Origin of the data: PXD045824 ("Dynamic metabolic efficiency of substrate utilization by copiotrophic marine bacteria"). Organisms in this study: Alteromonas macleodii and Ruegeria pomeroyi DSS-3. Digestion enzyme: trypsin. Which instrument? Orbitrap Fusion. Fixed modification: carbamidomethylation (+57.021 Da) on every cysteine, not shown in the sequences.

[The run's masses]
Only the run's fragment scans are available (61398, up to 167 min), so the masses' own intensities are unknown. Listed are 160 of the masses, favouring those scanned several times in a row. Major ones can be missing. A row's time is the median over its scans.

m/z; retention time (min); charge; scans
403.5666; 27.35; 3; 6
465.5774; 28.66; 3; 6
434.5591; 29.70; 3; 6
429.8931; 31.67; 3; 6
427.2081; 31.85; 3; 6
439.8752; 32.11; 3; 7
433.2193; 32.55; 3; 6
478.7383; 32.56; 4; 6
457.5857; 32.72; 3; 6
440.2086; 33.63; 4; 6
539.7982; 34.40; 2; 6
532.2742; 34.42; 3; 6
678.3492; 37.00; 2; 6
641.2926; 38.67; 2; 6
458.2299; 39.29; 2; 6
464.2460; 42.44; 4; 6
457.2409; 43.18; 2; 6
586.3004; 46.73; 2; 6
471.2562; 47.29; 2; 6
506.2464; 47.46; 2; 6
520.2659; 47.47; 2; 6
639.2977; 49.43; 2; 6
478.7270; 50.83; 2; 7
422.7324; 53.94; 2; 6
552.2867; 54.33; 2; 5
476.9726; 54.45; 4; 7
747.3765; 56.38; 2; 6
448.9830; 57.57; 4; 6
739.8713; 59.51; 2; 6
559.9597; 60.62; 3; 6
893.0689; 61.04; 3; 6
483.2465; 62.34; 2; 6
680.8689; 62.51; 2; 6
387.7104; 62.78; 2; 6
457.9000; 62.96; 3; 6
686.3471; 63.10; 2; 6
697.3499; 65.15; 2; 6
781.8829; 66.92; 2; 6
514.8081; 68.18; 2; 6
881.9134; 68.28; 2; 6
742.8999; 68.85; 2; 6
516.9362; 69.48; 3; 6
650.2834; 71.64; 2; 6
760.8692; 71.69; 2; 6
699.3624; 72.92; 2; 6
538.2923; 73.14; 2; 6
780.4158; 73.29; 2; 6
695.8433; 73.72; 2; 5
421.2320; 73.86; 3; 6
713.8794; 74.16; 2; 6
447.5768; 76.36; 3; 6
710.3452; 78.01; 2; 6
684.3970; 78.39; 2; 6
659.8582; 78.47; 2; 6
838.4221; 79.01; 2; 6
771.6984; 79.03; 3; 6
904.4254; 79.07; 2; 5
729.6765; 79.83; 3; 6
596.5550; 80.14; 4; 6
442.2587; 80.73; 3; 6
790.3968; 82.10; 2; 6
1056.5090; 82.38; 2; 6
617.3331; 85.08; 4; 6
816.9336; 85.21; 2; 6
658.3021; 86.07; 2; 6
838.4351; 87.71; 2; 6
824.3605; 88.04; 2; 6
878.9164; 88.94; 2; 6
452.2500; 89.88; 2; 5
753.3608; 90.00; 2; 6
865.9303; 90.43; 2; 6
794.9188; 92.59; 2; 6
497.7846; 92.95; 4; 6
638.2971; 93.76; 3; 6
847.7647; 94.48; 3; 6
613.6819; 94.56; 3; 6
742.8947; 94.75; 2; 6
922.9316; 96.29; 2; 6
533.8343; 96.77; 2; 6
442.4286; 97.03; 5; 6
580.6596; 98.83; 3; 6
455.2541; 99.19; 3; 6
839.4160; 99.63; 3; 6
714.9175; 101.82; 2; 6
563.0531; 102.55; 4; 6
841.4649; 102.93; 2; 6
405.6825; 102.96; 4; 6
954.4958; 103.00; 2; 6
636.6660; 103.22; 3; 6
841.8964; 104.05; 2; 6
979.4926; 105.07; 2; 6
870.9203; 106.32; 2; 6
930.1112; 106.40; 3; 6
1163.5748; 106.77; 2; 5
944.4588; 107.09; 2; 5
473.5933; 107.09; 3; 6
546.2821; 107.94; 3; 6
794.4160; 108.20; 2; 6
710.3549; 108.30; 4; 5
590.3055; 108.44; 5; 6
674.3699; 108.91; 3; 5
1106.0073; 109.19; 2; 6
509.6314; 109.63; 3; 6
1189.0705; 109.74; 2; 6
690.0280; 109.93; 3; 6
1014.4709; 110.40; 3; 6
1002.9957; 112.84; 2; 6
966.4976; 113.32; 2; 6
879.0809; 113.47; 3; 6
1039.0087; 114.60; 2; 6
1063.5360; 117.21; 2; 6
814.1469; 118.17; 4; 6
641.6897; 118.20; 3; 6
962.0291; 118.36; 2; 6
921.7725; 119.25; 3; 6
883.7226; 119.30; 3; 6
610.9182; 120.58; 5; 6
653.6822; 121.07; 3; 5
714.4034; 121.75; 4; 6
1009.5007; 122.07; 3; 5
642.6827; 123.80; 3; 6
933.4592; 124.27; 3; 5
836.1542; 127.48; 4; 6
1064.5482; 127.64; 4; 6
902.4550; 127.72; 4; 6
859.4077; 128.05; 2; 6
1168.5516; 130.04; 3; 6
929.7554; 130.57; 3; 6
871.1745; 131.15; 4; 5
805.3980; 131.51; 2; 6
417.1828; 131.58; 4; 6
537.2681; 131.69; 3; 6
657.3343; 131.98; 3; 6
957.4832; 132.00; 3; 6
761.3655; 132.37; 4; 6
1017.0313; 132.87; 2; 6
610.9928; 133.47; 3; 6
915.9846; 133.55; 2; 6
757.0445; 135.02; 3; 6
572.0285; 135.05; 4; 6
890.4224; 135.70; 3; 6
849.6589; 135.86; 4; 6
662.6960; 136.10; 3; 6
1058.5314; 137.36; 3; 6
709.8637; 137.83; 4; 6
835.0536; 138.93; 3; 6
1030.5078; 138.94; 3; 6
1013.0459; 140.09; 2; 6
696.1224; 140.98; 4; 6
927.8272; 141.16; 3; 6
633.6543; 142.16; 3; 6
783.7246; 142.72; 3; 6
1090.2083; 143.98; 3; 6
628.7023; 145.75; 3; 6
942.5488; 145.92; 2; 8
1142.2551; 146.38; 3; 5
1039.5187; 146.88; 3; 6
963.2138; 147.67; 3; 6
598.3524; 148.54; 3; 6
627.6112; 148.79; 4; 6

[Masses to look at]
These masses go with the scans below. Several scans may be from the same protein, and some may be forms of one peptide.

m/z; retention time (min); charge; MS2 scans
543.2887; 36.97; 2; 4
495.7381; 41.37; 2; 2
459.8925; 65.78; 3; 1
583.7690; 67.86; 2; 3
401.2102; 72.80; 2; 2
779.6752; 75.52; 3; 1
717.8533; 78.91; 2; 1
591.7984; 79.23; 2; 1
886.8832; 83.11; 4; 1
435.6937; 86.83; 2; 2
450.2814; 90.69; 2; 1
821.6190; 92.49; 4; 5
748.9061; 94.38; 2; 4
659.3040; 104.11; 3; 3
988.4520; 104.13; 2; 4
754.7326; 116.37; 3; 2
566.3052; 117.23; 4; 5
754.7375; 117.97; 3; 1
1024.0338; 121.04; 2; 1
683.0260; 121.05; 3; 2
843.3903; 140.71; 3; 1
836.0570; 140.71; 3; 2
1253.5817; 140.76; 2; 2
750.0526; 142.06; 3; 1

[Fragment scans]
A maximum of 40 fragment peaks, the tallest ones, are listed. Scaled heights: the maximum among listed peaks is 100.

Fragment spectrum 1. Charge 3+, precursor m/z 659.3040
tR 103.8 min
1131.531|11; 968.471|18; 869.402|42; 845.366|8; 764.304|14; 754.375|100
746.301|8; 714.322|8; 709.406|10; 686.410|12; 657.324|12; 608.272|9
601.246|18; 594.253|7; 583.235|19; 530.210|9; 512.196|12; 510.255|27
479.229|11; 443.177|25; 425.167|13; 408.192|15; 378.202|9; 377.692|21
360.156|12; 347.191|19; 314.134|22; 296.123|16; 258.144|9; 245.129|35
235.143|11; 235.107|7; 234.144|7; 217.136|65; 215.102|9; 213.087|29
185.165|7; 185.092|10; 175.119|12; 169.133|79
Putative peptide: LMPDTESAYVDPFYAEK
Assignment confidence: 0.99
Source protein: Glutamine synthetase (glnA, Q5LR37)
Peak identities: [(347.191, "y3"), (510.255, "y4"), (657.324, "y5"), (754.375, "y6"), (377.692, "y6(2+)"), (869.402, "y7"), (968.471, "y8"), (1131.531, "y9"), (245.129, "b2"), (845.366, "b8"), (258.144, "y2-H2O"), (217.136, "a2"), (185.092, "PD-CO internal"), (213.087, "PD internal"), (215.102, "VD internal"), (235.107, "AY internal"), (296.123, "PDT-H2O internal"), (314.134, "PDT internal"), (360.156, "DPF internal"), (408.192, "PFY internal"), (443.177, "PDTE internal"), (479.229, "PFYA internal"), (530.210, "PDTES internal"), (601.246, "PDTESA internal"), (608.272, "PFYAE internal")]

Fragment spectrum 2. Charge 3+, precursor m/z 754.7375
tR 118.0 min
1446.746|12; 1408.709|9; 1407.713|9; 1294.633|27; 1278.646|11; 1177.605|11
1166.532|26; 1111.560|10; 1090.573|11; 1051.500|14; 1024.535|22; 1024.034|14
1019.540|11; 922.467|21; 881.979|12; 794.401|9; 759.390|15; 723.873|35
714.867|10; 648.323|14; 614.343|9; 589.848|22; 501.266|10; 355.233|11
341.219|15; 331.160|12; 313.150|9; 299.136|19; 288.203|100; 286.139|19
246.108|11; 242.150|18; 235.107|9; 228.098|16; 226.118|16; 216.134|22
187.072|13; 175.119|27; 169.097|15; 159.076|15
Putative peptide: SKDAVLQLIKDEGAEYVDIR
Assignment confidence: 0.99
Source protein: Glutamine synthetase (glnA, Q5LR37)
Peak identities: [(175.119, "y1"), (288.203, "y2"), (794.401, "y6"), (922.467, "y8"), (1051.500, "y9"), (1166.532, "y10"), (1294.633, "y11"), (1407.713, "y12"), (1024.034, "y18(2+)"), (216.134, "b2"), (331.160, "b3"), (501.266, "b5"), (614.343, "b6"), (648.323, "y5-NH3"), (313.150, "b3-H2O"), (159.076, "DA-CO internal"), (187.072, "DA internal"), (242.150, "LQ internal"), (286.139, "DAV internal"), (341.219, "VLQ internal"), (355.233, "LQL internal"), (1024.535, "y18(2+) M+1"), (1408.709, "y12 M+1")]

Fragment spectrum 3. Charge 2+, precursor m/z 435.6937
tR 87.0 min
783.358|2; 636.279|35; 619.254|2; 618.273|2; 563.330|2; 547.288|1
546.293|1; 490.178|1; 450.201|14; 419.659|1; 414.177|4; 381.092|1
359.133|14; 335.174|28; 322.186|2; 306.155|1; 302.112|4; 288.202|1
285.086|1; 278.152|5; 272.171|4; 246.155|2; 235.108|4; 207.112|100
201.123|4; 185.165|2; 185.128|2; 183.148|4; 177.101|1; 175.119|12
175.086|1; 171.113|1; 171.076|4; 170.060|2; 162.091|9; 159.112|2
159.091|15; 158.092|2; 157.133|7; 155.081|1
Putative peptide: SFWDGMK
Assignment confidence: 0.99
Source protein: Chaperone protein DnaJ (dnaJ, Q5LWJ5)
Peak identities: [(278.152, "y2"), (335.174, "y3"), (450.201, "y4"), (636.279, "y5"), (235.108, "b2"), (618.273, "y5-H2O"), (619.254, "y5-NH3"), (207.112, "a2"), (302.112, "WD internal"), (359.133, "WDG internal"), (159.091, "W immonium")]

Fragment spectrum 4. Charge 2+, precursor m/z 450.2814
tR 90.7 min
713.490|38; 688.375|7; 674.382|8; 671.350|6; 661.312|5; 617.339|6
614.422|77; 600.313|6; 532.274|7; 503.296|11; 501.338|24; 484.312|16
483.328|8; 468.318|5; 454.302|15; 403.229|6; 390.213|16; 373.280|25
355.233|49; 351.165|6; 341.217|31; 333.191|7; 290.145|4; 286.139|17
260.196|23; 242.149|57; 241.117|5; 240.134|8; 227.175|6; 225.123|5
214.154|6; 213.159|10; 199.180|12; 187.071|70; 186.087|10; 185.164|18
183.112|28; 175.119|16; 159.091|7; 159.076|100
Putative peptide: DAVLQLIK
Assignment confidence: 0.99
Source protein: Glutamine synthetase (glnA, Q5LR37)
Peak identities: [(260.196, "y2"), (373.280, "y3"), (501.338, "y4"), (614.422, "y5"), (713.490, "y6"), (187.071, "b2"), (286.139, "b3"), (483.328, "y4-H2O"), (484.312, "y4-NH3"), (159.076, "a2"), (185.164, "VL-CO internal"), (199.180, "LI-CO internal"), (213.159, "VL internal"), (214.154, "LQ-CO internal"), (227.175, "LI internal"), (242.149, "LQ internal"), (341.217, "VLQ internal"), (355.233, "LQL internal"), (454.302, "VLQL internal"), (468.318, "LQLI internal")]

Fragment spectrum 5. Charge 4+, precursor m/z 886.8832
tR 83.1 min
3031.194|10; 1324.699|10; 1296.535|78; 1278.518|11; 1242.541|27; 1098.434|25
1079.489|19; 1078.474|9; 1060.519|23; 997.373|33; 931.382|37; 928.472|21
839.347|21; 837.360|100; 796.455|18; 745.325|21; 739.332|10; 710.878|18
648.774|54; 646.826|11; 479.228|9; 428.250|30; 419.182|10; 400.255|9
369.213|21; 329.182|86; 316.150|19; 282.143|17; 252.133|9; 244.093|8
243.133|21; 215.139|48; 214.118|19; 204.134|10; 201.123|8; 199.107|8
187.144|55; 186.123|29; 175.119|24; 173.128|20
Putative peptide: TINVPTAVACSSCEGTGAEGGVEPTTCPTCSGMGK at M+1
Assignment confidence: 0.90
Source protein: Chaperone protein DnaJ (dnaJ, Q5LWJ5)
Peak identities: [(204.134, "y2"), (479.228, "y5"), (837.360, "y8"), (419.182, "y8(2+)"), (1098.434, "y10"), (1296.535, "y12"), (648.774, "y12(2+)"), (215.139, "b2"), (329.182, "b3"), (428.250, "b4"), (796.455, "b8"), (186.123, "y2-H2O"), (1278.518, "y12-H2O"), (187.144, "a2"), (400.255, "a4"), (199.107, "PT internal"), (214.118, "NV internal"), (244.093, "EGG internal"), (369.213, "VPTA internal")]

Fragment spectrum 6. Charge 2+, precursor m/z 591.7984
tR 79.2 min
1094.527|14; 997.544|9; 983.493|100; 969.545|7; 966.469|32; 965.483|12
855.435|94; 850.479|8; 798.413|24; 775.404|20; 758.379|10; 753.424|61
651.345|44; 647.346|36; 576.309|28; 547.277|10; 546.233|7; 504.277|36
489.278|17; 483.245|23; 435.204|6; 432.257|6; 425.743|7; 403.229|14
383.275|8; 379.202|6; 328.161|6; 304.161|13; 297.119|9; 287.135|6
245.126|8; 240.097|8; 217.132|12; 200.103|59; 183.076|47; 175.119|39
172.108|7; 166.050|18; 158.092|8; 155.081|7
Putative peptide: AQQGFFTVER
Assignment confidence: 0.99
Source protein: Chaperone protein DnaJ (dnaJ, Q5LWJ5)
Peak identities: [(175.119, "y1"), (304.161, "y2"), (403.229, "y3"), (504.277, "y4"), (651.345, "y5"), (798.413, "y6"), (855.435, "y7"), (983.493, "y8"), (200.103, "b2"), (328.161, "b3"), (158.092, "y1-NH3"), (287.135, "y2-NH3"), (965.483, "y8-H2O"), (966.469, "y8-NH3"), (483.245, "y8-H2O(2+)"), (1094.527, "y9-NH3"), (547.277, "y9-H2O(2+)"), (183.076, "b2-NH3"), (172.108, "a2")]
Probable co-eluting peptide: ILRPASDPFQASGGLSR (3+), giving b3 383.275, y4 432.257, y5 489.278, y6 576.309, y7 647.346, b7 753.424, y8 775.404, b8 850.479, b9 997.544

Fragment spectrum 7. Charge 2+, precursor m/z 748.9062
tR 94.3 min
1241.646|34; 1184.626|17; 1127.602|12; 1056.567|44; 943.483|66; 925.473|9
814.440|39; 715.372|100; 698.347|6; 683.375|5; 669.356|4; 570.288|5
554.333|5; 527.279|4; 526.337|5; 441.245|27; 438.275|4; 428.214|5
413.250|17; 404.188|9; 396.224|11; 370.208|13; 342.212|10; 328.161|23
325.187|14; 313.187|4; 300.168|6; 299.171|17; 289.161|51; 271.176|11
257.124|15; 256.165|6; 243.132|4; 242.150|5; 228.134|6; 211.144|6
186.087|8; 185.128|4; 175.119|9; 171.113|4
Putative peptide: AALGGAIEVPTIDGGR
Assignment confidence: 0.99
Source protein: Chaperone protein DnaJ (dnaJ, Q5LWJ5)
Peak identities: [(175.119, "y1"), (289.161, "y3"), (404.188, "y4"), (715.372, "y7"), (814.440, "y8"), (943.483, "y9"), (1056.567, "y10"), (1127.602, "y11"), (1184.626, "y12"), (1241.646, "y13"), (256.165, "b3"), (313.187, "b4"), (370.208, "b5"), (441.245, "b6"), (554.333, "b7"), (683.375, "b8"), (698.347, "y7-NH3"), (925.473, "y9-H2O"), (669.356, "y14-NH3(2+)"), (342.212, "a5"), (413.250, "a6"), (526.337, "a7"), (171.113, "LG internal"), (185.128, "AL internal"), (186.087, "GGA internal"), (228.134, "LGG internal"), (242.150, "ALG internal"), (243.132, "IE internal"), (299.171, "ALGG internal")]

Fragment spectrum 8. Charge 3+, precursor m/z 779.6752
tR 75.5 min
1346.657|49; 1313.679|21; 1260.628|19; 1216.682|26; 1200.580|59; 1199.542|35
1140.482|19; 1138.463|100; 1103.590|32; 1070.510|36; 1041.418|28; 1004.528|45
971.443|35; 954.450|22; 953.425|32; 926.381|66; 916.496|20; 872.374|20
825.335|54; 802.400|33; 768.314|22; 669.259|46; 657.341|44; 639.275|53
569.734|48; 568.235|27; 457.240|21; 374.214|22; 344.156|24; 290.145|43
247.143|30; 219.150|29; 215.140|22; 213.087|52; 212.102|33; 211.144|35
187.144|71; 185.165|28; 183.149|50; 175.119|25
Putative peptide: TICIHCSVVEPDTGEAYDRD
Assignment confidence: 0.99
Source protein: Glutamine synthetase (glnA, Q5LR37)
Peak identities: [(290.145, "y2"), (568.235, "y4"), (639.275, "y5"), (768.314, "y6"), (825.335, "y7"), (926.381, "y8"), (1041.418, "y9"), (1138.463, "y10"), (569.734, "y10(2+)"), (215.140, "b2"), (872.374, "b7"), (971.443, "b8"), (1070.510, "b9"), (1199.542, "b10"), (953.425, "b8-H2O"), (187.144, "a2"), (213.087, "PD internal")]

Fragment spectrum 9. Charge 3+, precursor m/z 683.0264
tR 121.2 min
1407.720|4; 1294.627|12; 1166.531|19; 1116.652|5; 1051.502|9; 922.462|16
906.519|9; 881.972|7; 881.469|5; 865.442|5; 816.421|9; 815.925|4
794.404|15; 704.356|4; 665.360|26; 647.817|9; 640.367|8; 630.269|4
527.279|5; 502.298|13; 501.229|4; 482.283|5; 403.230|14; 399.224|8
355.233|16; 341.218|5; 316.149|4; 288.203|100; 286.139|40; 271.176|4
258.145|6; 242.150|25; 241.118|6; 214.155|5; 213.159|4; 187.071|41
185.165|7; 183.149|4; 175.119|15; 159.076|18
Relative to scan 2, the neutral mass is about 215.13 Da lighter. Shared peaks include scan 2's y1, y2, y6, y8, y9, y10, y11 and y12. Moved by the same mass: that scan's b5 to 286.139 (b3 here).
Putative peptide: DAVLQLIKDEGAEYVDIR
Assignment confidence: 0.99
Source protein: Glutamine synthetase (glnA, Q5LR37)
Peak identities: [(175.119, "y1"), (288.203, "y2"), (403.230, "y3"), (502.298, "y4"), (665.360, "y5"), (794.404, "y6"), (865.442, "y7"), (922.462, "y8"), (1051.502, "y9"), (1166.531, "y10"), (1294.627, "y11"), (647.817, "y11(2+)"), (1407.720, "y12"), (704.356, "y12(2+)"), (881.469, "y15(2+)"), (187.071, "b2"), (286.139, "b3"), (399.224, "b4"), (527.279, "b5"), (640.367, "b6"), (271.176, "y2-NH3"), (815.925, "y14-H2O(2+)"), (816.421, "y14-NH3(2+)"), (159.076, "a2"), (258.145, "a3"), (185.165, "VL-CO internal"), (213.159, "VL internal"), (214.155, "LQ-CO internal"), (242.150, "LQ internal"), (341.218, "VLQ internal"), (355.233, "LQL internal"), (881.972, "y15(2+) M+1")]
Probable co-eluting peptide: LSDVLWSQPLPLVDGIHR (3+), giving b3 316.149, y4 482.283, y8 906.519, y10 1116.652

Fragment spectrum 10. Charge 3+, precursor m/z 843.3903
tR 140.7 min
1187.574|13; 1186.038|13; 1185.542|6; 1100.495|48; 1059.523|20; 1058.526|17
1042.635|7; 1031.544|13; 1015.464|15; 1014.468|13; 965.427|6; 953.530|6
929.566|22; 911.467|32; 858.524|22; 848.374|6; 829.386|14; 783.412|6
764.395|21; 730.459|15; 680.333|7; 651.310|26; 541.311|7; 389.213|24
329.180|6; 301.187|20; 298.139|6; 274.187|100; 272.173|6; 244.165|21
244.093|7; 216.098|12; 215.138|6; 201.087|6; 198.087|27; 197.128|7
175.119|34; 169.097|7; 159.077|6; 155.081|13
Putative peptide: ASGIGDVAYMGPEAEFFLFDDVR with a sodium ion in place of a proton (+21.982 Da) (unlocalised)
Assignment confidence: 0.90
Source protein: Glutamine synthetase (glnA, Q5LR37)
Peak identities: [(175.119, "y1"), (274.187, "y2"), (389.213, "y3"), (651.310, "y5"), (764.395, "y6"), (911.467, "y7"), (1058.526, "y8"), (1187.574, "y9"), (1014.468, "y17(2+)"), (1100.495, "y19(2+)"), (1185.542, "y21(2+)"), (159.077, "b2"), (216.098, "b3"), (329.180, "b4"), (198.087, "b3-H2O"), (301.187, "a4"), (155.081, "GP internal"), (201.087, "AE internal"), (1059.523, "y8 M+1"), (1186.038, "y21(2+) M+1")]

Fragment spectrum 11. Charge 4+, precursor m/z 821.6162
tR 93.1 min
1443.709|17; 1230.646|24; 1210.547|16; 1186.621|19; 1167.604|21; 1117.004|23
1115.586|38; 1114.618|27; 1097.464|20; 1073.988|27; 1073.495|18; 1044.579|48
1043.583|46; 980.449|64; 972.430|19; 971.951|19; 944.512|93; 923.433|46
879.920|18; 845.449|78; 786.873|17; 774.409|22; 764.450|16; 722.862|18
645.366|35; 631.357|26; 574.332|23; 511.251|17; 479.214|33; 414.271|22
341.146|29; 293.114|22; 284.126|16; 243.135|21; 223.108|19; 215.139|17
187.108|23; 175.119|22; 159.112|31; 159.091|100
Putative peptide: VSYEVDATDASWNSDAEFETGNMGHRPGLK
Assignment confidence: 0.90
Source protein: Glutamine synthetase (glnA, Q5LR37)
Peak identities: [(159.112, "y3(2+)"), (414.271, "y4"), (764.450, "y7"), (1167.604, "y11"), (1443.709, "y13"), (786.873, "y14(2+)"), (879.920, "y16(2+)"), (923.433, "y17(2+)"), (980.449, "y18(2+)"), (1073.495, "y19(2+)"), (1117.004, "y20(2+)"), (187.108, "b2"), (479.214, "b4"), (971.951, "y18-NH3(2+)"), (159.091, "W immonium"), (1073.988, "y19(2+) M+1")]

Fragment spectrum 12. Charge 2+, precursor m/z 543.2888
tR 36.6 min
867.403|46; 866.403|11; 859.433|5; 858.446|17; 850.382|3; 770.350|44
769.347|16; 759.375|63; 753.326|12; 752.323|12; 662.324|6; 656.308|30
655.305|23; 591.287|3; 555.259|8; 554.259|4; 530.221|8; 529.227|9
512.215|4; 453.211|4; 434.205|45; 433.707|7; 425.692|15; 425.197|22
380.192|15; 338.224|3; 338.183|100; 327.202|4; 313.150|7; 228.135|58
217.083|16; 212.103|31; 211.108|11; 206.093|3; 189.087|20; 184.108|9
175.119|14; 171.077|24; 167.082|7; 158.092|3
Putative peptide: VQVPAGSQSGR
Assignment confidence: 0.99
Source protein: Chaperone protein DnaJ (dnaJ, Q5LWJ5)
Peak identities: [(175.119, "y1"), (591.287, "y6"), (662.324, "y7"), (759.375, "y8"), (380.192, "y8(2+)"), (858.446, "y9"), (228.135, "b2"), (327.202, "b3"), (158.092, "y1-NH3"), (211.108, "b2-NH3"), (313.150, "PAGS internal")]
Probable co-eluting peptide: TDPNTTDYR (2+), giving b2 217.083, y2 338.183, y3 453.211, b5 529.227, y4 554.259, y5 655.305, y6 769.347, y7 866.403

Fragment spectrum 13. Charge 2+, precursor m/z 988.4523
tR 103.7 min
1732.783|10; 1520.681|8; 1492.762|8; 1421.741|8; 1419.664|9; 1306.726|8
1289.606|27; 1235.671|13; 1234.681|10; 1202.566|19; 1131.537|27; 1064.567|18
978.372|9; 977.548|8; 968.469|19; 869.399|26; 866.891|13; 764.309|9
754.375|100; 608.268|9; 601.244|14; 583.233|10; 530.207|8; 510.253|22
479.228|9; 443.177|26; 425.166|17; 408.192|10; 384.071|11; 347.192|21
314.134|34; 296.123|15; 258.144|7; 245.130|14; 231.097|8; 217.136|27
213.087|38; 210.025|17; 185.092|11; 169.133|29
Same neutral mass as scan 1, at another charge and at about the same time. Recurring here: that scan's b2, y3, y4, y6, y7, y8 and y9.
Putative peptide: LMPDTESAYVDPFYAEK
Assignment confidence: 0.99
Source protein: Glutamine synthetase (glnA, Q5LR37)
Peak identities: [(347.192, "y3"), (510.253, "y4"), (754.375, "y6"), (869.399, "y7"), (968.469, "y8"), (1131.537, "y9"), (1202.566, "y10"), (1289.606, "y11"), (245.130, "b2"), (258.144, "y2-H2O"), (217.136, "a2"), (185.092, "PD-CO internal"), (213.087, "PD internal"), (231.097, "TE internal"), (296.123, "PDT-H2O internal"), (314.134, "PDT internal"), (408.192, "PFY internal"), (443.177, "PDTE internal"), (479.228, "PFYA internal"), (530.207, "PDTES internal"), (601.244, "PDTESA internal"), (608.268, "PFYAE internal")]

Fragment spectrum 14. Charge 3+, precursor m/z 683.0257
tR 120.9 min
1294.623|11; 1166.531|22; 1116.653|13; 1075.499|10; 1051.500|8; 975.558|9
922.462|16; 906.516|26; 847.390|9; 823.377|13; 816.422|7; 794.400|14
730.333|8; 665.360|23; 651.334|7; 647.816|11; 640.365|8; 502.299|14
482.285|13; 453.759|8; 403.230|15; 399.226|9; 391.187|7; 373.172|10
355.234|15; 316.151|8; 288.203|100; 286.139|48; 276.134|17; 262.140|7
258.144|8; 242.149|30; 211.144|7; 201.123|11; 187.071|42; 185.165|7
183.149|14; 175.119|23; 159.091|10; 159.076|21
The same precursor as scan 9 and at about the same time. The peaks in common include scan 9's y4, y5, y6, y8, y9, y10, y11 and y11(2+).
Putative peptide: DAVLQLIKDEGAEYVDIR
Assignment confidence: 0.99
Source protein: Glutamine synthetase (glnA, Q5LR37)
Peak identities: [(175.119, "y1"), (288.203, "y2"), (403.230, "y3"), (502.299, "y4"), (665.360, "y5"), (794.400, "y6"), (922.462, "y8"), (1051.500, "y9"), (1166.531, "y10"), (1294.623, "y11"), (647.816, "y11(2+)"), (187.071, "b2"), (286.139, "b3"), (399.226, "b4"), (640.365, "b6"), (816.422, "y14-NH3(2+)"), (159.076, "a2"), (258.144, "a3"), (242.149, "LQ internal"), (355.234, "LQL internal"), (373.172, "KDE internal")]
Probable co-eluting peptide: LSDVLWSQPLPLVDGIHR (3+), giving b2 201.123, b3 316.151, y4 482.285, y8 906.516, y10 1116.653

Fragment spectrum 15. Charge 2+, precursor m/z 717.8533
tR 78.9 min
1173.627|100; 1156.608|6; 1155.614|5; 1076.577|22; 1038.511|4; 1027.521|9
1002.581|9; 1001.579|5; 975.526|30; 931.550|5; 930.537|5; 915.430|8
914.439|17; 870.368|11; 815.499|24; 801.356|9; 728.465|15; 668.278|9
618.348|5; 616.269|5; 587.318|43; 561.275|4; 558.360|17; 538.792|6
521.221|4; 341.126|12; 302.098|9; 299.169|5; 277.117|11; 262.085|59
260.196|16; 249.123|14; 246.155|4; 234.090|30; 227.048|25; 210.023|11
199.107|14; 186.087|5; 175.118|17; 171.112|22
Putative peptide: TCPTCSGLGQIIK
Assignment confidence: 0.90
Source protein: Chaperone protein DnaJ (dnaJ, Q5LWJ5)
Peak identities: [(260.196, "y2"), (558.360, "y5"), (728.465, "y7"), (815.499, "y8"), (975.526, "y9"), (1076.577, "y10"), (538.792, "y10(2+)"), (1173.627, "y11"), (587.318, "y11(2+)"), (262.085, "b2"), (1155.614, "y11-H2O"), (1156.608, "y11-NH3"), (341.126, "b3-H2O"), (234.090, "a2"), (171.112, "GL internal"), (186.087, "GQ internal"), (199.107, "PT internal"), (299.169, "LGQ internal")]

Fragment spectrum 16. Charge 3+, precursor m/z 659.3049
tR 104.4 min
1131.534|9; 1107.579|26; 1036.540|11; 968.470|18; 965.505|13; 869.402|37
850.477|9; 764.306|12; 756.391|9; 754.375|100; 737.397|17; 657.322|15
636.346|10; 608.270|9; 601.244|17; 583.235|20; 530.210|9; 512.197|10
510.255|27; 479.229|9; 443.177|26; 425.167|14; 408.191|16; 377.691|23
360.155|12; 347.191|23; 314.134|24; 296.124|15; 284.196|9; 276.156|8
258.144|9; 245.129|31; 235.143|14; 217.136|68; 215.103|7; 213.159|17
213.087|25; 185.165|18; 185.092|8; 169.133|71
The same precursor as scan 1. The peaks in common include that scan's y3, y4, y5, y6, y6(2+), y7, y8 and y9.
Putative peptide: LMPDTESAYVDPFYAEK
Assignment confidence: 0.99
Source protein: Glutamine synthetase (glnA, Q5LR37)
Peak identities: [(276.156, "y2"), (347.191, "y3"), (510.255, "y4"), (657.322, "y5"), (754.375, "y6"), (377.691, "y6(2+)"), (869.402, "y7"), (968.470, "y8"), (1131.534, "y9"), (245.129, "b2"), (258.144, "y2-H2O"), (217.136, "a2"), (185.092, "PD-CO internal"), (213.087, "PD internal"), (215.103, "VD internal"), (296.124, "PDT-H2O internal"), (314.134, "PDT internal"), (360.155, "DPF internal"), (408.191, "PFY internal"), (443.177, "PDTE internal"), (479.229, "PFYA internal"), (530.210, "PDTES internal"), (601.244, "PDTESA internal"), (608.270, "PFYAE internal")]

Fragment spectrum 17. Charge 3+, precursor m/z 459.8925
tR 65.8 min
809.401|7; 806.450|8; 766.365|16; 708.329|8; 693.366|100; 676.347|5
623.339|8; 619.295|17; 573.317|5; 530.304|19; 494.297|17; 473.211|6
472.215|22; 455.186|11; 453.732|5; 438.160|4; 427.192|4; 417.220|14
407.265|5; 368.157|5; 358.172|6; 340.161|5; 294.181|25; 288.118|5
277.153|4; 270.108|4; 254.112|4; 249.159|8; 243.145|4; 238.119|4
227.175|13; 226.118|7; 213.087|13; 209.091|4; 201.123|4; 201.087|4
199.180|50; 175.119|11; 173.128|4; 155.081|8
Putative peptide: NKDNPDAESLFK
Assignment confidence: 0.99
Source protein: Chaperone protein DnaJ (dnaJ, Q5LWJ5)
Peak identities: [(294.181, "y2"), (407.265, "y3"), (494.297, "y4"), (623.339, "y5"), (809.401, "y7"), (453.732, "y8(2+)"), (243.145, "b2"), (358.172, "b3"), (472.215, "b4"), (277.153, "y2-NH3"), (226.118, "b2-NH3"), (340.161, "b3-H2O"), (455.186, "b4-NH3"), (270.108, "AES-H2O internal"), (288.118, "AES internal")]
Probable co-eluting peptide: LIYLQNR (2+), giving y1 175.119, b2 227.175, y3 417.220, y4 530.304, y5 693.366, y6 806.450

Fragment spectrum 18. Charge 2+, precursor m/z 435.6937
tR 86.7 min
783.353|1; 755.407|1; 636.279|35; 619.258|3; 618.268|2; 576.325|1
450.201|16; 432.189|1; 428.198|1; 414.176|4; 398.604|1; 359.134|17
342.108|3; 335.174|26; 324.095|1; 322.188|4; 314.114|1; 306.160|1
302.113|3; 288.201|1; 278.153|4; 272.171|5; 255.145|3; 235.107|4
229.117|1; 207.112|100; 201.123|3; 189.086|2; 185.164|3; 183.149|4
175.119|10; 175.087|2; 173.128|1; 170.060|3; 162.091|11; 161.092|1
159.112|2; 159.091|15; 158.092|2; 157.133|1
The same precursor as scan 3 and at about the same time. Recurring here: scan 3's b2, y2, y3, y4 and y5.
Putative peptide: SFWDGMK
Assignment confidence: 0.99
Source protein: Chaperone protein DnaJ (dnaJ, Q5LWJ5)
Peak identities: [(278.153, "y2"), (335.174, "y3"), (450.201, "y4"), (636.279, "y5"), (783.353, "y6"), (235.107, "b2"), (432.189, "y4-H2O"), (618.268, "y5-H2O"), (619.258, "y5-NH3"), (207.112, "a2"), (302.113, "WD internal"), (359.134, "WDG internal"), (159.091, "W immonium")]

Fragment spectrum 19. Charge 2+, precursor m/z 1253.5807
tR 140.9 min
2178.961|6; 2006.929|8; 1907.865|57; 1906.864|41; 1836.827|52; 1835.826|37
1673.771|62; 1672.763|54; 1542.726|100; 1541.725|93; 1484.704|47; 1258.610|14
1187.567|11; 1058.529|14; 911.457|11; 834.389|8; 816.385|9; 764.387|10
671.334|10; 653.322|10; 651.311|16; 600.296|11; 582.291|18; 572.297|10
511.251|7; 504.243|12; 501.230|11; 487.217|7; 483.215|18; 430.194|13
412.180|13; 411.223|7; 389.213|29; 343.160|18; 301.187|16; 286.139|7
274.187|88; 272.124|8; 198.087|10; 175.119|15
Against scan 10, this peptide measures about 22.00 Da lighter. The peaks in common include scan 10's y1, y2, y3, y5, y6, y7, y8 and y9.
Putative peptide: ASGIGDVAYMGPEAEFFLFDDVR
Assignment confidence: 0.99
Source protein: Glutamine synthetase (glnA, Q5LR37)
Peak identities: [(175.119, "y1"), (274.187, "y2"), (389.213, "y3"), (504.243, "y4"), (651.311, "y5"), (764.387, "y6"), (911.457, "y7"), (1058.529, "y8"), (1187.567, "y9"), (1258.610, "y10"), (1484.704, "y12"), (1541.725, "y13"), (1672.763, "y14"), (1835.826, "y15"), (1906.864, "y16"), (501.230, "b6"), (600.296, "b7"), (671.334, "b8"), (834.389, "b9"), (487.217, "y4-NH3"), (198.087, "b3-H2O"), (483.215, "b6-H2O"), (582.291, "b7-H2O"), (653.322, "b8-H2O"), (816.385, "b9-H2O"), (272.124, "GDV internal"), (286.139, "IGD internal"), (343.160, "GIGD internal"), (1542.726, "y13 M+1"), (1673.771, "y14 M+1"), (1836.827, "y15 M+1"), (1907.865, "y16 M+1")]

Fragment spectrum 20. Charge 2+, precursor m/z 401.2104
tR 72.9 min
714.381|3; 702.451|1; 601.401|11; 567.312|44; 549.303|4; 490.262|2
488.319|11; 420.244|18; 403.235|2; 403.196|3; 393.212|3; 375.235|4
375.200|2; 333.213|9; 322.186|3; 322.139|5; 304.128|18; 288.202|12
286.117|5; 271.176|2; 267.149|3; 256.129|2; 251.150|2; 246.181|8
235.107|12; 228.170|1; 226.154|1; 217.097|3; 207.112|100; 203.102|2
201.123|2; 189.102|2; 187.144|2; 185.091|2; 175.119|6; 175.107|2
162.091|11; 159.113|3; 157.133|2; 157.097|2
Putative peptide: SFFSSVK
Assignment confidence: 0.99
Source protein: Chaperone protein DnaJ (dnaJ, Q5LWJ5)
Peak identities: [(246.181, "y2"), (333.213, "y3"), (420.244, "y4"), (567.312, "y5"), (714.381, "y6"), (235.107, "b2"), (228.170, "y2-H2O"), (549.303, "y5-H2O"), (217.097, "b2-H2O"), (207.112, "a2"), (304.128, "FSS-H2O internal"), (322.139, "FSS internal")]

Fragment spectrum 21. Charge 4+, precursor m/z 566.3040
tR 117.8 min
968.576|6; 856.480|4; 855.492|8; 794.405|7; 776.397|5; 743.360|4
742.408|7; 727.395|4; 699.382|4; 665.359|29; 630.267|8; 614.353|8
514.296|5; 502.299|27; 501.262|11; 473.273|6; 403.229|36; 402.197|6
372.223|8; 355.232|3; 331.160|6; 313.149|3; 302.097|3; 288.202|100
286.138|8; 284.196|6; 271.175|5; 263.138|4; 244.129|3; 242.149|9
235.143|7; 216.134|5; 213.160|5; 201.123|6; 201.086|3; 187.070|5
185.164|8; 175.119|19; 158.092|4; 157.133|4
Same neutral mass as scan 2, in a different charge state and at about the same time. The peaks in common include scan 2's b2, b3, b5, b6, y1, y2 and y6.
Putative peptide: SKDAVLQLIKDEGAEYVDIR
Assignment confidence: 0.99
Source protein: Glutamine synthetase (glnA, Q5LR37)
Peak identities: [(175.119, "y1"), (288.202, "y2"), (403.229, "y3"), (502.299, "y4"), (665.359, "y5"), (794.405, "y6"), (216.134, "b2"), (331.160, "b3"), (402.197, "b4"), (501.262, "b5"), (614.353, "b6"), (742.408, "b7"), (855.492, "b8"), (968.576, "b9"), (699.382, "b13(2+)"), (158.092, "y1-NH3"), (271.175, "y2-NH3"), (776.397, "y6-H2O"), (313.149, "b3-H2O"), (473.273, "a5"), (185.164, "VL-CO internal"), (187.070, "DA internal"), (201.086, "AE internal"), (213.160, "VL internal"), (235.143, "YV-CO internal"), (242.149, "LQ internal"), (244.129, "KD internal"), (263.138, "YV internal"), (284.196, "AVL internal"), (286.138, "DAV internal"), (302.097, "DEG internal"), (355.232, "LQL internal")]

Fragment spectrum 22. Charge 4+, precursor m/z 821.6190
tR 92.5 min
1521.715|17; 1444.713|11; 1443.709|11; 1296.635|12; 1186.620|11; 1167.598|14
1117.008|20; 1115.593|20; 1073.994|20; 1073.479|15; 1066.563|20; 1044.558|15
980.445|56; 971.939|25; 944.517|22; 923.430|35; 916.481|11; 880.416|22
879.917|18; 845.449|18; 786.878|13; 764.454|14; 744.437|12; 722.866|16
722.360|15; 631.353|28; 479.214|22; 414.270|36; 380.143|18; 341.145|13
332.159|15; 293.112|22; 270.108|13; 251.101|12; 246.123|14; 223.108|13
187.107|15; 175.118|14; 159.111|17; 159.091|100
Same precursor as scan 11. The peaks in common include that scan's y11, y13, y14(2+), y16(2+), y17(2+), y18(2+), y19(2+) and y20(2+).
Putative peptide: VSYEVDATDASWNSDAEFETGNMGHRPGLK
Assignment confidence: 0.99
Source protein: Glutamine synthetase (glnA, Q5LR37)
Peak identities: [(159.111, "y3(2+)"), (414.270, "y4"), (764.454, "y7"), (1066.563, "y10"), (1167.598, "y11"), (1296.635, "y12"), (1443.709, "y13"), (722.360, "y13(2+)"), (786.878, "y14(2+)"), (879.917, "y16(2+)"), (923.430, "y17(2+)"), (980.445, "y18(2+)"), (1073.479, "y19(2+)"), (1117.008, "y20(2+)"), (187.107, "b2"), (479.214, "b4"), (971.939, "y18-NH3(2+)"), (332.159, "b3-H2O"), (223.108, "SY-CO internal"), (251.101, "SY internal"), (293.112, "YE internal"), (380.143, "SYE internal"), (159.091, "W immonium"), (722.866, "y13(2+) M+1"), (880.416, "y16(2+) M+1"), (1444.713, "y13 M+1")]

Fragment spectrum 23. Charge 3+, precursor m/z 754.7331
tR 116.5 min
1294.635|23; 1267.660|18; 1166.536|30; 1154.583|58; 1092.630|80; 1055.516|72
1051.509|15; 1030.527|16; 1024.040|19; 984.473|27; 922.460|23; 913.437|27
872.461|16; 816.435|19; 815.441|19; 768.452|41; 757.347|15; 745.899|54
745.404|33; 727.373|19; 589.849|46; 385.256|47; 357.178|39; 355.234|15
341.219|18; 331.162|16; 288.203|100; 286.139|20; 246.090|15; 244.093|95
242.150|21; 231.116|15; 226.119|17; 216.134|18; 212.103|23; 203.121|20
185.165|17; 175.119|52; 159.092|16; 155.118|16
Same neutral mass as scan 21, at another charge. The peaks in common include that scan's b2, b3, y1 and y2.
Putative peptide: SKDAVLQLIKDEGAEYVDIR
Assignment confidence: 0.90
Source protein: Glutamine synthetase (glnA, Q5LR37)
Peak identities: [(175.119, "y1"), (288.203, "y2"), (922.460, "y8"), (1051.509, "y9"), (1166.536, "y10"), (1294.635, "y11"), (1024.040, "y18(2+)"), (216.134, "b2"), (331.162, "b3"), (872.461, "y15-H2O(2+)"), (286.139, "DAV internal"), (341.219, "VLQ internal"), (355.234, "LQL internal")]

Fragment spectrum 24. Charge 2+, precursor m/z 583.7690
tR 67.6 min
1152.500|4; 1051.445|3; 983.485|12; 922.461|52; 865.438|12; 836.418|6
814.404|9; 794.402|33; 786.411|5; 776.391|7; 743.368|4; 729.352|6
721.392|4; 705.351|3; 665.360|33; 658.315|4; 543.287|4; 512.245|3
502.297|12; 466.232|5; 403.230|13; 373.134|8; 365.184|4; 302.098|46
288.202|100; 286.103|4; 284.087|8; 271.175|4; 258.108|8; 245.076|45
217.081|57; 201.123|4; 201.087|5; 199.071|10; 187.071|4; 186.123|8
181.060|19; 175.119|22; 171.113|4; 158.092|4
Compared with scan 14, the neutral mass is about 880.53 Da lighter. Shared peaks include that scan's y1, y2, y3, y4, y5, y6 and y8.
Putative peptide: DEGAEYVDIR
Assignment confidence: 0.99
Source protein: Glutamine synthetase (glnA, Q5LR37)
Peak identities: [(175.119, "y1"), (288.202, "y2"), (403.230, "y3"), (502.297, "y4"), (665.360, "y5"), (794.402, "y6"), (865.438, "y7"), (922.461, "y8"), (245.076, "b2"), (302.098, "b3"), (373.134, "b4"), (158.092, "y1-NH3"), (271.175, "y2-NH3"), (776.391, "y6-H2O"), (284.087, "b3-H2O"), (217.081, "a2"), (187.071, "EG internal"), (201.087, "AE internal"), (258.108, "EGA internal")]

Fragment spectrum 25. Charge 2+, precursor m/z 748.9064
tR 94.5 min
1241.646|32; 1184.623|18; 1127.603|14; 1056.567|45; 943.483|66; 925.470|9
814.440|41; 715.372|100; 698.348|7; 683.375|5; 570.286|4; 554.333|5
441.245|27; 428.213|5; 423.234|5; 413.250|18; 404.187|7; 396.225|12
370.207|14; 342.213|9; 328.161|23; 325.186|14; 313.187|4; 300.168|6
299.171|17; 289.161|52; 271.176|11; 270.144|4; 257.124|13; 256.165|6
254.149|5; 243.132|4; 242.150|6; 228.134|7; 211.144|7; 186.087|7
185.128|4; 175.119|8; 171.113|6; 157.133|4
The same precursor as scan 7 and at about the same time. Shared peaks include that scan's y4, y7, y8, y9, y10, y11, y12 and y13.
Putative peptide: AALGGAIEVPTIDGGR
Assignment confidence: 0.99
Source protein: Chaperone protein DnaJ (dnaJ, Q5LWJ5)
Peak identities: [(175.119, "y1"), (289.161, "y3"), (404.187, "y4"), (715.372, "y7"), (814.440, "y8"), (943.483, "y9"), (1056.567, "y10"), (1127.603, "y11"), (1184.623, "y12"), (1241.646, "y13"), (256.165, "b3"), (313.187, "b4"), (370.207, "b5"), (441.245, "b6"), (554.333, "b7"), (683.375, "b8"), (698.348, "y7-NH3"), (925.470, "y9-H2O"), (423.234, "b6-H2O"), (342.213, "a5"), (413.250, "a6"), (157.133, "AL-CO internal"), (171.113, "LG internal"), (185.128, "AL internal"), (186.087, "GGA internal"), (228.134, "LGG internal"), (242.150, "ALG internal"), (243.132, "IE internal"), (299.171, "ALGG internal")]

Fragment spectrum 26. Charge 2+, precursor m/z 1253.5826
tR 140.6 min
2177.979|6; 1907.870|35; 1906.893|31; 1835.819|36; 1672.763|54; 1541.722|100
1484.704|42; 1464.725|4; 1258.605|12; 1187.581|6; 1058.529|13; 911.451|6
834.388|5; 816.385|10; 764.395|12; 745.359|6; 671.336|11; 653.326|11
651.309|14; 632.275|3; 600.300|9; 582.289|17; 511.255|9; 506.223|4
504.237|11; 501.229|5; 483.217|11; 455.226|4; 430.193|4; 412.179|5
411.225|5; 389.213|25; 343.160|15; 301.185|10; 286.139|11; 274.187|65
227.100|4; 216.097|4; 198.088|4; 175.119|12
Same precursor as scan 19 and at about the same time. Shared peaks include that scan's y7, y8, y9, y10, y12, y13, y14 and y15.
Putative peptide: ASGIGDVAYMGPEAEFFLFDDVR
Assignment confidence: 0.99
Source protein: Glutamine synthetase (glnA, Q5LR37)
Peak identities: [(175.119, "y1"), (274.187, "y2"), (389.213, "y3"), (504.237, "y4"), (651.309, "y5"), (764.395, "y6"), (911.451, "y7"), (1058.529, "y8"), (1187.581, "y9"), (1258.605, "y10"), (1484.704, "y12"), (1541.722, "y13"), (1672.763, "y14"), (1835.819, "y15"), (2177.979, "y19"), (216.097, "b3"), (501.229, "b6"), (600.300, "b7"), (671.336, "b8"), (198.088, "b3-H2O"), (483.217, "b6-H2O"), (582.289, "b7-H2O"), (653.326, "b8-H2O"), (816.385, "b9-H2O"), (227.100, "PE internal"), (286.139, "IGD internal"), (343.160, "GIGD internal")]

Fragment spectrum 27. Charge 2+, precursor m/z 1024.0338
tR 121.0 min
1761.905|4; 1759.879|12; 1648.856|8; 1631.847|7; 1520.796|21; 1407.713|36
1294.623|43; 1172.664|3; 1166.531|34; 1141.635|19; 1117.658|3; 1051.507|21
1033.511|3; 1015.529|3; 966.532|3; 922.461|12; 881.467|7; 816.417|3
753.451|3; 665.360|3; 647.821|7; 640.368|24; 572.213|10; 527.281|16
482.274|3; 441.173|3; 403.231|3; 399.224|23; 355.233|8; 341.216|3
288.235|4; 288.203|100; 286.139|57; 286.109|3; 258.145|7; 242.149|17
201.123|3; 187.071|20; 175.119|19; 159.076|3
The same neutral mass as scan 14, at another charge and at about the same time. Shared peaks include scan 14's y2, y3, y5, y8, y9, y10, y11 and y11(2+).
Putative peptide: DAVLQLIKDEGAEYVDIR
Assignment confidence: 0.99
Source protein: Glutamine synthetase (glnA, Q5LR37)
Peak identities: [(175.119, "y1"), (288.203, "y2"), (403.231, "y3"), (665.360, "y5"), (922.461, "y8"), (1051.507, "y9"), (1166.531, "y10"), (1294.623, "y11"), (647.821, "y11(2+)"), (1407.713, "y12"), (1520.796, "y13"), (1648.856, "y14"), (881.467, "y15(2+)"), (966.532, "y17(2+)"), (187.071, "b2"), (286.139, "b3"), (399.224, "b4"), (527.281, "b5"), (640.368, "b6"), (753.451, "b7"), (1759.879, "b16"), (1631.847, "y14-NH3"), (816.417, "y14-NH3(2+)"), (159.076, "a2"), (258.145, "a3"), (1015.529, "precursor-NH3(2+)"), (242.149, "LQ internal"), (341.216, "VLQ internal"), (355.233, "LQL internal")]

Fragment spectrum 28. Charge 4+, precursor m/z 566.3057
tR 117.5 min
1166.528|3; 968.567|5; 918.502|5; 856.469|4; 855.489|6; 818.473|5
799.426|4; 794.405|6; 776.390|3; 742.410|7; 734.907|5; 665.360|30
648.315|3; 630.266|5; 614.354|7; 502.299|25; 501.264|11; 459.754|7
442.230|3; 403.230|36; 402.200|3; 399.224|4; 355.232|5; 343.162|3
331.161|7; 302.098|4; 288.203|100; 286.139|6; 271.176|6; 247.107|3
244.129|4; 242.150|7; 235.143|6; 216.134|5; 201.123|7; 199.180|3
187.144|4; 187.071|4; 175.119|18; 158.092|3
Same neutral mass as scan 2, at another charge and at about the same time. Recurring here: scan 2's b2, b3, b5, b6, y1, y2, y6 and y10.
Putative peptide: SKDAVLQLIKDEGAEYVDIR
Assignment confidence: 0.99
Source protein: Glutamine synthetase (glnA, Q5LR37)
Peak identities: [(175.119, "y1"), (288.203, "y2"), (403.230, "y3"), (502.299, "y4"), (665.360, "y5"), (794.405, "y6"), (1166.528, "y10"), (216.134, "b2"), (331.161, "b3"), (402.200, "b4"), (501.264, "b5"), (614.354, "b6"), (742.410, "b7"), (855.489, "b8"), (968.567, "b9"), (734.907, "b14(2+)"), (799.426, "b15(2+)"), (158.092, "y1-NH3"), (271.176, "y2-NH3"), (776.390, "y6-H2O"), (187.071, "DA internal"), (242.150, "LQ internal"), (244.129, "KD internal"), (286.139, "DAV internal"), (302.098, "DEG internal"), (355.232, "LQL internal"), (399.224, "DAVL internal")]

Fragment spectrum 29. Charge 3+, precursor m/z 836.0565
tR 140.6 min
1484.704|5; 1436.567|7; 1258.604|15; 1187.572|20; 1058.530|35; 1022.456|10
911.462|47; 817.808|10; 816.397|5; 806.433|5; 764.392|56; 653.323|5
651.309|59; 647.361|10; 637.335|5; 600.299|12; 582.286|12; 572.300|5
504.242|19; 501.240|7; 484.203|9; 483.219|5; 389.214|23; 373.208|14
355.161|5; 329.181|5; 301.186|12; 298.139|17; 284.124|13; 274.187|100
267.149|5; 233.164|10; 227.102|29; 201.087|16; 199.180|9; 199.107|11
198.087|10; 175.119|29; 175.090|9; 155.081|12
Same neutral mass as scan 19, at another charge and at about the same time. The peaks in common include scan 19's y4, y5, y6, y7, y8, y9, y10 and y12.
Putative peptide: ASGIGDVAYMGPEAEFFLFDDVR
Assignment confidence: 0.99
Source protein: Glutamine synthetase (glnA, Q5LR37)
Peak identities: [(175.119, "y1"), (274.187, "y2"), (389.214, "y3"), (504.242, "y4"), (651.309, "y5"), (764.392, "y6"), (911.462, "y7"), (1058.530, "y8"), (1187.572, "y9"), (1258.604, "y10"), (1484.704, "y12"), (329.181, "b4"), (600.299, "b7"), (1022.456, "b11"), (198.087, "b3-H2O"), (483.219, "b6-H2O"), (582.286, "b7-H2O"), (653.323, "b8-H2O"), (301.186, "a4"), (572.300, "a7"), (155.081, "GP internal"), (199.107, "PE-CO internal"), (201.087, "EA internal"), (227.102, "PE internal"), (284.124, "GPE internal"), (298.139, "PEA internal"), (355.161, "GPEA internal")]

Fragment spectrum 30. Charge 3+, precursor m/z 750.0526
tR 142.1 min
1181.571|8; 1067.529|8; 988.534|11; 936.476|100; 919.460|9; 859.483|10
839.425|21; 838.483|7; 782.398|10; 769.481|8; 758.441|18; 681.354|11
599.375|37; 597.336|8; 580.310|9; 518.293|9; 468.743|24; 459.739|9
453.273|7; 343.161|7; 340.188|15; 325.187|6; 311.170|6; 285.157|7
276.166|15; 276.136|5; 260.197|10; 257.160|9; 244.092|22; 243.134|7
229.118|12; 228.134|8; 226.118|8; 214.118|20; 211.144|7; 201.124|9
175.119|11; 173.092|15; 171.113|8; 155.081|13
Putative peptide: VNVGNIIGAVENMPGTYLETR at M+1
Assignment confidence: 0.90
Source protein: Outer membrane porin (SPO3430, Q5LMY2)
Peak identities: [(175.119, "y1"), (276.166, "y2"), (518.293, "y4"), (681.354, "y5"), (782.398, "y6"), (839.425, "y7"), (936.476, "y8"), (468.743, "y8(2+)"), (1067.529, "y9"), (1181.571, "y10"), (214.118, "b2"), (597.336, "b6"), (838.483, "b9"), (919.460, "y8-NH3"), (459.739, "y8-H2O(2+)"), (580.310, "b6-NH3"), (155.081, "PG internal"), (171.113, "IG internal"), (201.124, "VE-CO internal"), (228.134, "NI internal"), (229.118, "VE internal"), (243.134, "LE internal"), (244.092, "EN internal"), (285.157, "GNI internal"), (343.161, "VEN internal")]

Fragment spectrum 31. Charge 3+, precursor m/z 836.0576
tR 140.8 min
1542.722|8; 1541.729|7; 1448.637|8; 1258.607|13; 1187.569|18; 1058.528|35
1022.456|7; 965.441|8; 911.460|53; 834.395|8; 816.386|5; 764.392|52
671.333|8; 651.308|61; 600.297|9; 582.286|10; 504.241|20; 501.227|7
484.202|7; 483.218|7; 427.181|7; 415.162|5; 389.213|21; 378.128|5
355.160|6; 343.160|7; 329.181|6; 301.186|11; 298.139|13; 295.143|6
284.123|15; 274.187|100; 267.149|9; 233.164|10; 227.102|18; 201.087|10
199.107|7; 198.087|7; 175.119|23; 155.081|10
Same neutral mass as scan 26, at another charge and at about the same time. The peaks in common include that scan's y4, y5, y6, y7, y8, y9, y10 and y13.
Putative peptide: ASGIGDVAYMGPEAEFFLFDDVR
Assignment confidence: 0.99
Source protein: Glutamine synthetase (glnA, Q5LR37)
Peak identities: [(175.119, "y1"), (274.187, "y2"), (389.213, "y3"), (504.241, "y4"), (651.308, "y5"), (764.392, "y6"), (911.460, "y7"), (1058.528, "y8"), (1187.569, "y9"), (1258.607, "y10"), (1541.729, "y13"), (329.181, "b4"), (501.227, "b6"), (600.297, "b7"), (671.333, "b8"), (834.395, "b9"), (965.441, "b10"), (1022.456, "b11"), (1448.637, "b15"), (198.087, "b3-H2O"), (483.218, "b6-H2O"), (582.286, "b7-H2O"), (816.386, "b9-H2O"), (301.186, "a4"), (155.081, "GP internal"), (199.107, "PE-CO internal"), (201.087, "EA internal"), (227.102, "PE internal"), (267.149, "FF-CO internal"), (284.123, "GPE internal"), (295.143, "FF internal"), (298.139, "PEA internal"), (343.160, "GIGD internal"), (355.160, "GPEA internal"), (378.128, "FDD internal"), (415.162, "MGPE internal"), (427.181, "PEAE internal"), (1542.722, "y13 M+1")]

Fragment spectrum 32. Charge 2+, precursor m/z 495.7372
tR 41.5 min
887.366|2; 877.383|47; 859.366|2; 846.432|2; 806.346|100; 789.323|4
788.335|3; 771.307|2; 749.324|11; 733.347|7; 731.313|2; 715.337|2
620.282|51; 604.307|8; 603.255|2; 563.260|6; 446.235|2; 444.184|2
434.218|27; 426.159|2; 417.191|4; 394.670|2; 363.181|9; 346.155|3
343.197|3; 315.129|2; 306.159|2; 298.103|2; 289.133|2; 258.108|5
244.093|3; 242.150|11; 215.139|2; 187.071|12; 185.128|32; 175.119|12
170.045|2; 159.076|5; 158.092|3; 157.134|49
Putative peptide: LAGEGEAGMR
Assignment confidence: 0.99
Source protein: Chaperone protein DnaJ (dnaJ, Q5LWJ5)
Peak identities: [(175.119, "y1"), (306.159, "y2"), (363.181, "y3"), (434.218, "y4"), (563.260, "y5"), (620.282, "y6"), (749.324, "y7"), (806.346, "y8"), (877.383, "y9"), (185.128, "b2"), (242.150, "b3"), (158.092, "y1-NH3"), (289.133, "y2-NH3"), (346.155, "y3-NH3"), (417.191, "y4-NH3"), (603.255, "y6-NH3"), (731.313, "y7-H2O"), (788.335, "y8-H2O"), (789.323, "y8-NH3"), (394.670, "y8-H2O(2+)"), (859.366, "y9-H2O"), (157.134, "a2"), (159.076, "GE-CO internal"), (187.071, "GE internal"), (244.093, "GEG internal"), (258.108, "AGE internal"), (315.129, "AGEG internal")]

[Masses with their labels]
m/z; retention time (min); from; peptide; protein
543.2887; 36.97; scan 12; VQVPAGSQSGR; dnaJ
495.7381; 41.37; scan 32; LAGEGEAGMR; dnaJ
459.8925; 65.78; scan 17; NKDNPDAESLFK; dnaJ
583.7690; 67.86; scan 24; DEGAEYVDIR; glnA
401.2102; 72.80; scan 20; SFFSSVK; dnaJ
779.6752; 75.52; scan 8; TICIHCSVVEPDTGEAYDRD; glnA
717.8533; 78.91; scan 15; TCPTCSGLGQIIK; dnaJ
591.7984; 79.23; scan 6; AQQGFFTVER; dnaJ
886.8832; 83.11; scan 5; TINVPTAVACSSCEGTGAEGGVEPTTCPTCSGMGK at M+1; dnaJ
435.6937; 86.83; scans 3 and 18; SFWDGMK; dnaJ
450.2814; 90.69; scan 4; DAVLQLIK; glnA
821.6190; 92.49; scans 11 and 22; VSYEVDATDASWNSDAEFETGNMGHRPGLK; glnA
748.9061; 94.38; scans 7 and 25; AALGGAIEVPTIDGGR; dnaJ
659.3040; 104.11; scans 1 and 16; LMPDTESAYVDPFYAEK; glnA
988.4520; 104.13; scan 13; LMPDTESAYVDPFYAEK; glnA
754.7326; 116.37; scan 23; SKDAVLQLIKDEGAEYVDIR; glnA
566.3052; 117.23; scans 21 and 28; SKDAVLQLIKDEGAEYVDIR; glnA
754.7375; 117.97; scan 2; SKDAVLQLIKDEGAEYVDIR; glnA
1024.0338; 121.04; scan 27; DAVLQLIKDEGAEYVDIR; glnA
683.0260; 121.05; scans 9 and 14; DAVLQLIKDEGAEYVDIR; glnA
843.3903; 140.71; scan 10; ASGIGDVAYMGPEAEFFLFDDVR, carrying a sodium ion in place of a proton (+21.982 Da) at an undetermined site; glnA
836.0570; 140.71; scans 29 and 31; ASGIGDVAYMGPEAEFFLFDDVR; glnA
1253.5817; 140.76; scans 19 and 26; ASGIGDVAYMGPEAEFFLFDDVR; glnA
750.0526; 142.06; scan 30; VNVGNIIGAVENMPGTYLETR at M+1; Outer membrane porin (Q5LMY2)

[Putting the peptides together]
- Scans 1, 2, 4, 8, 9, 10, 11, 13, 14, 16, 19, 21, 22, 23, 24, 26, 27, 28, 29 and 31: 8 peptides of Glutamine synthetase (glnA, Q5LR37). These scans cover residues 2-21, 68-104, 118-140 and 148-177 of its 468 residues.
- Scans 3, 5, 6, 7, 12, 15, 17, 18, 20, 25 and 32: 9 peptides of Chaperone protein DnaJ (dnaJ, Q5LWJ5). These scans cover residues 37-48, 144-178, 181-203, 237-246, 283-298, 301-311 and 367-380 of its 381 residues.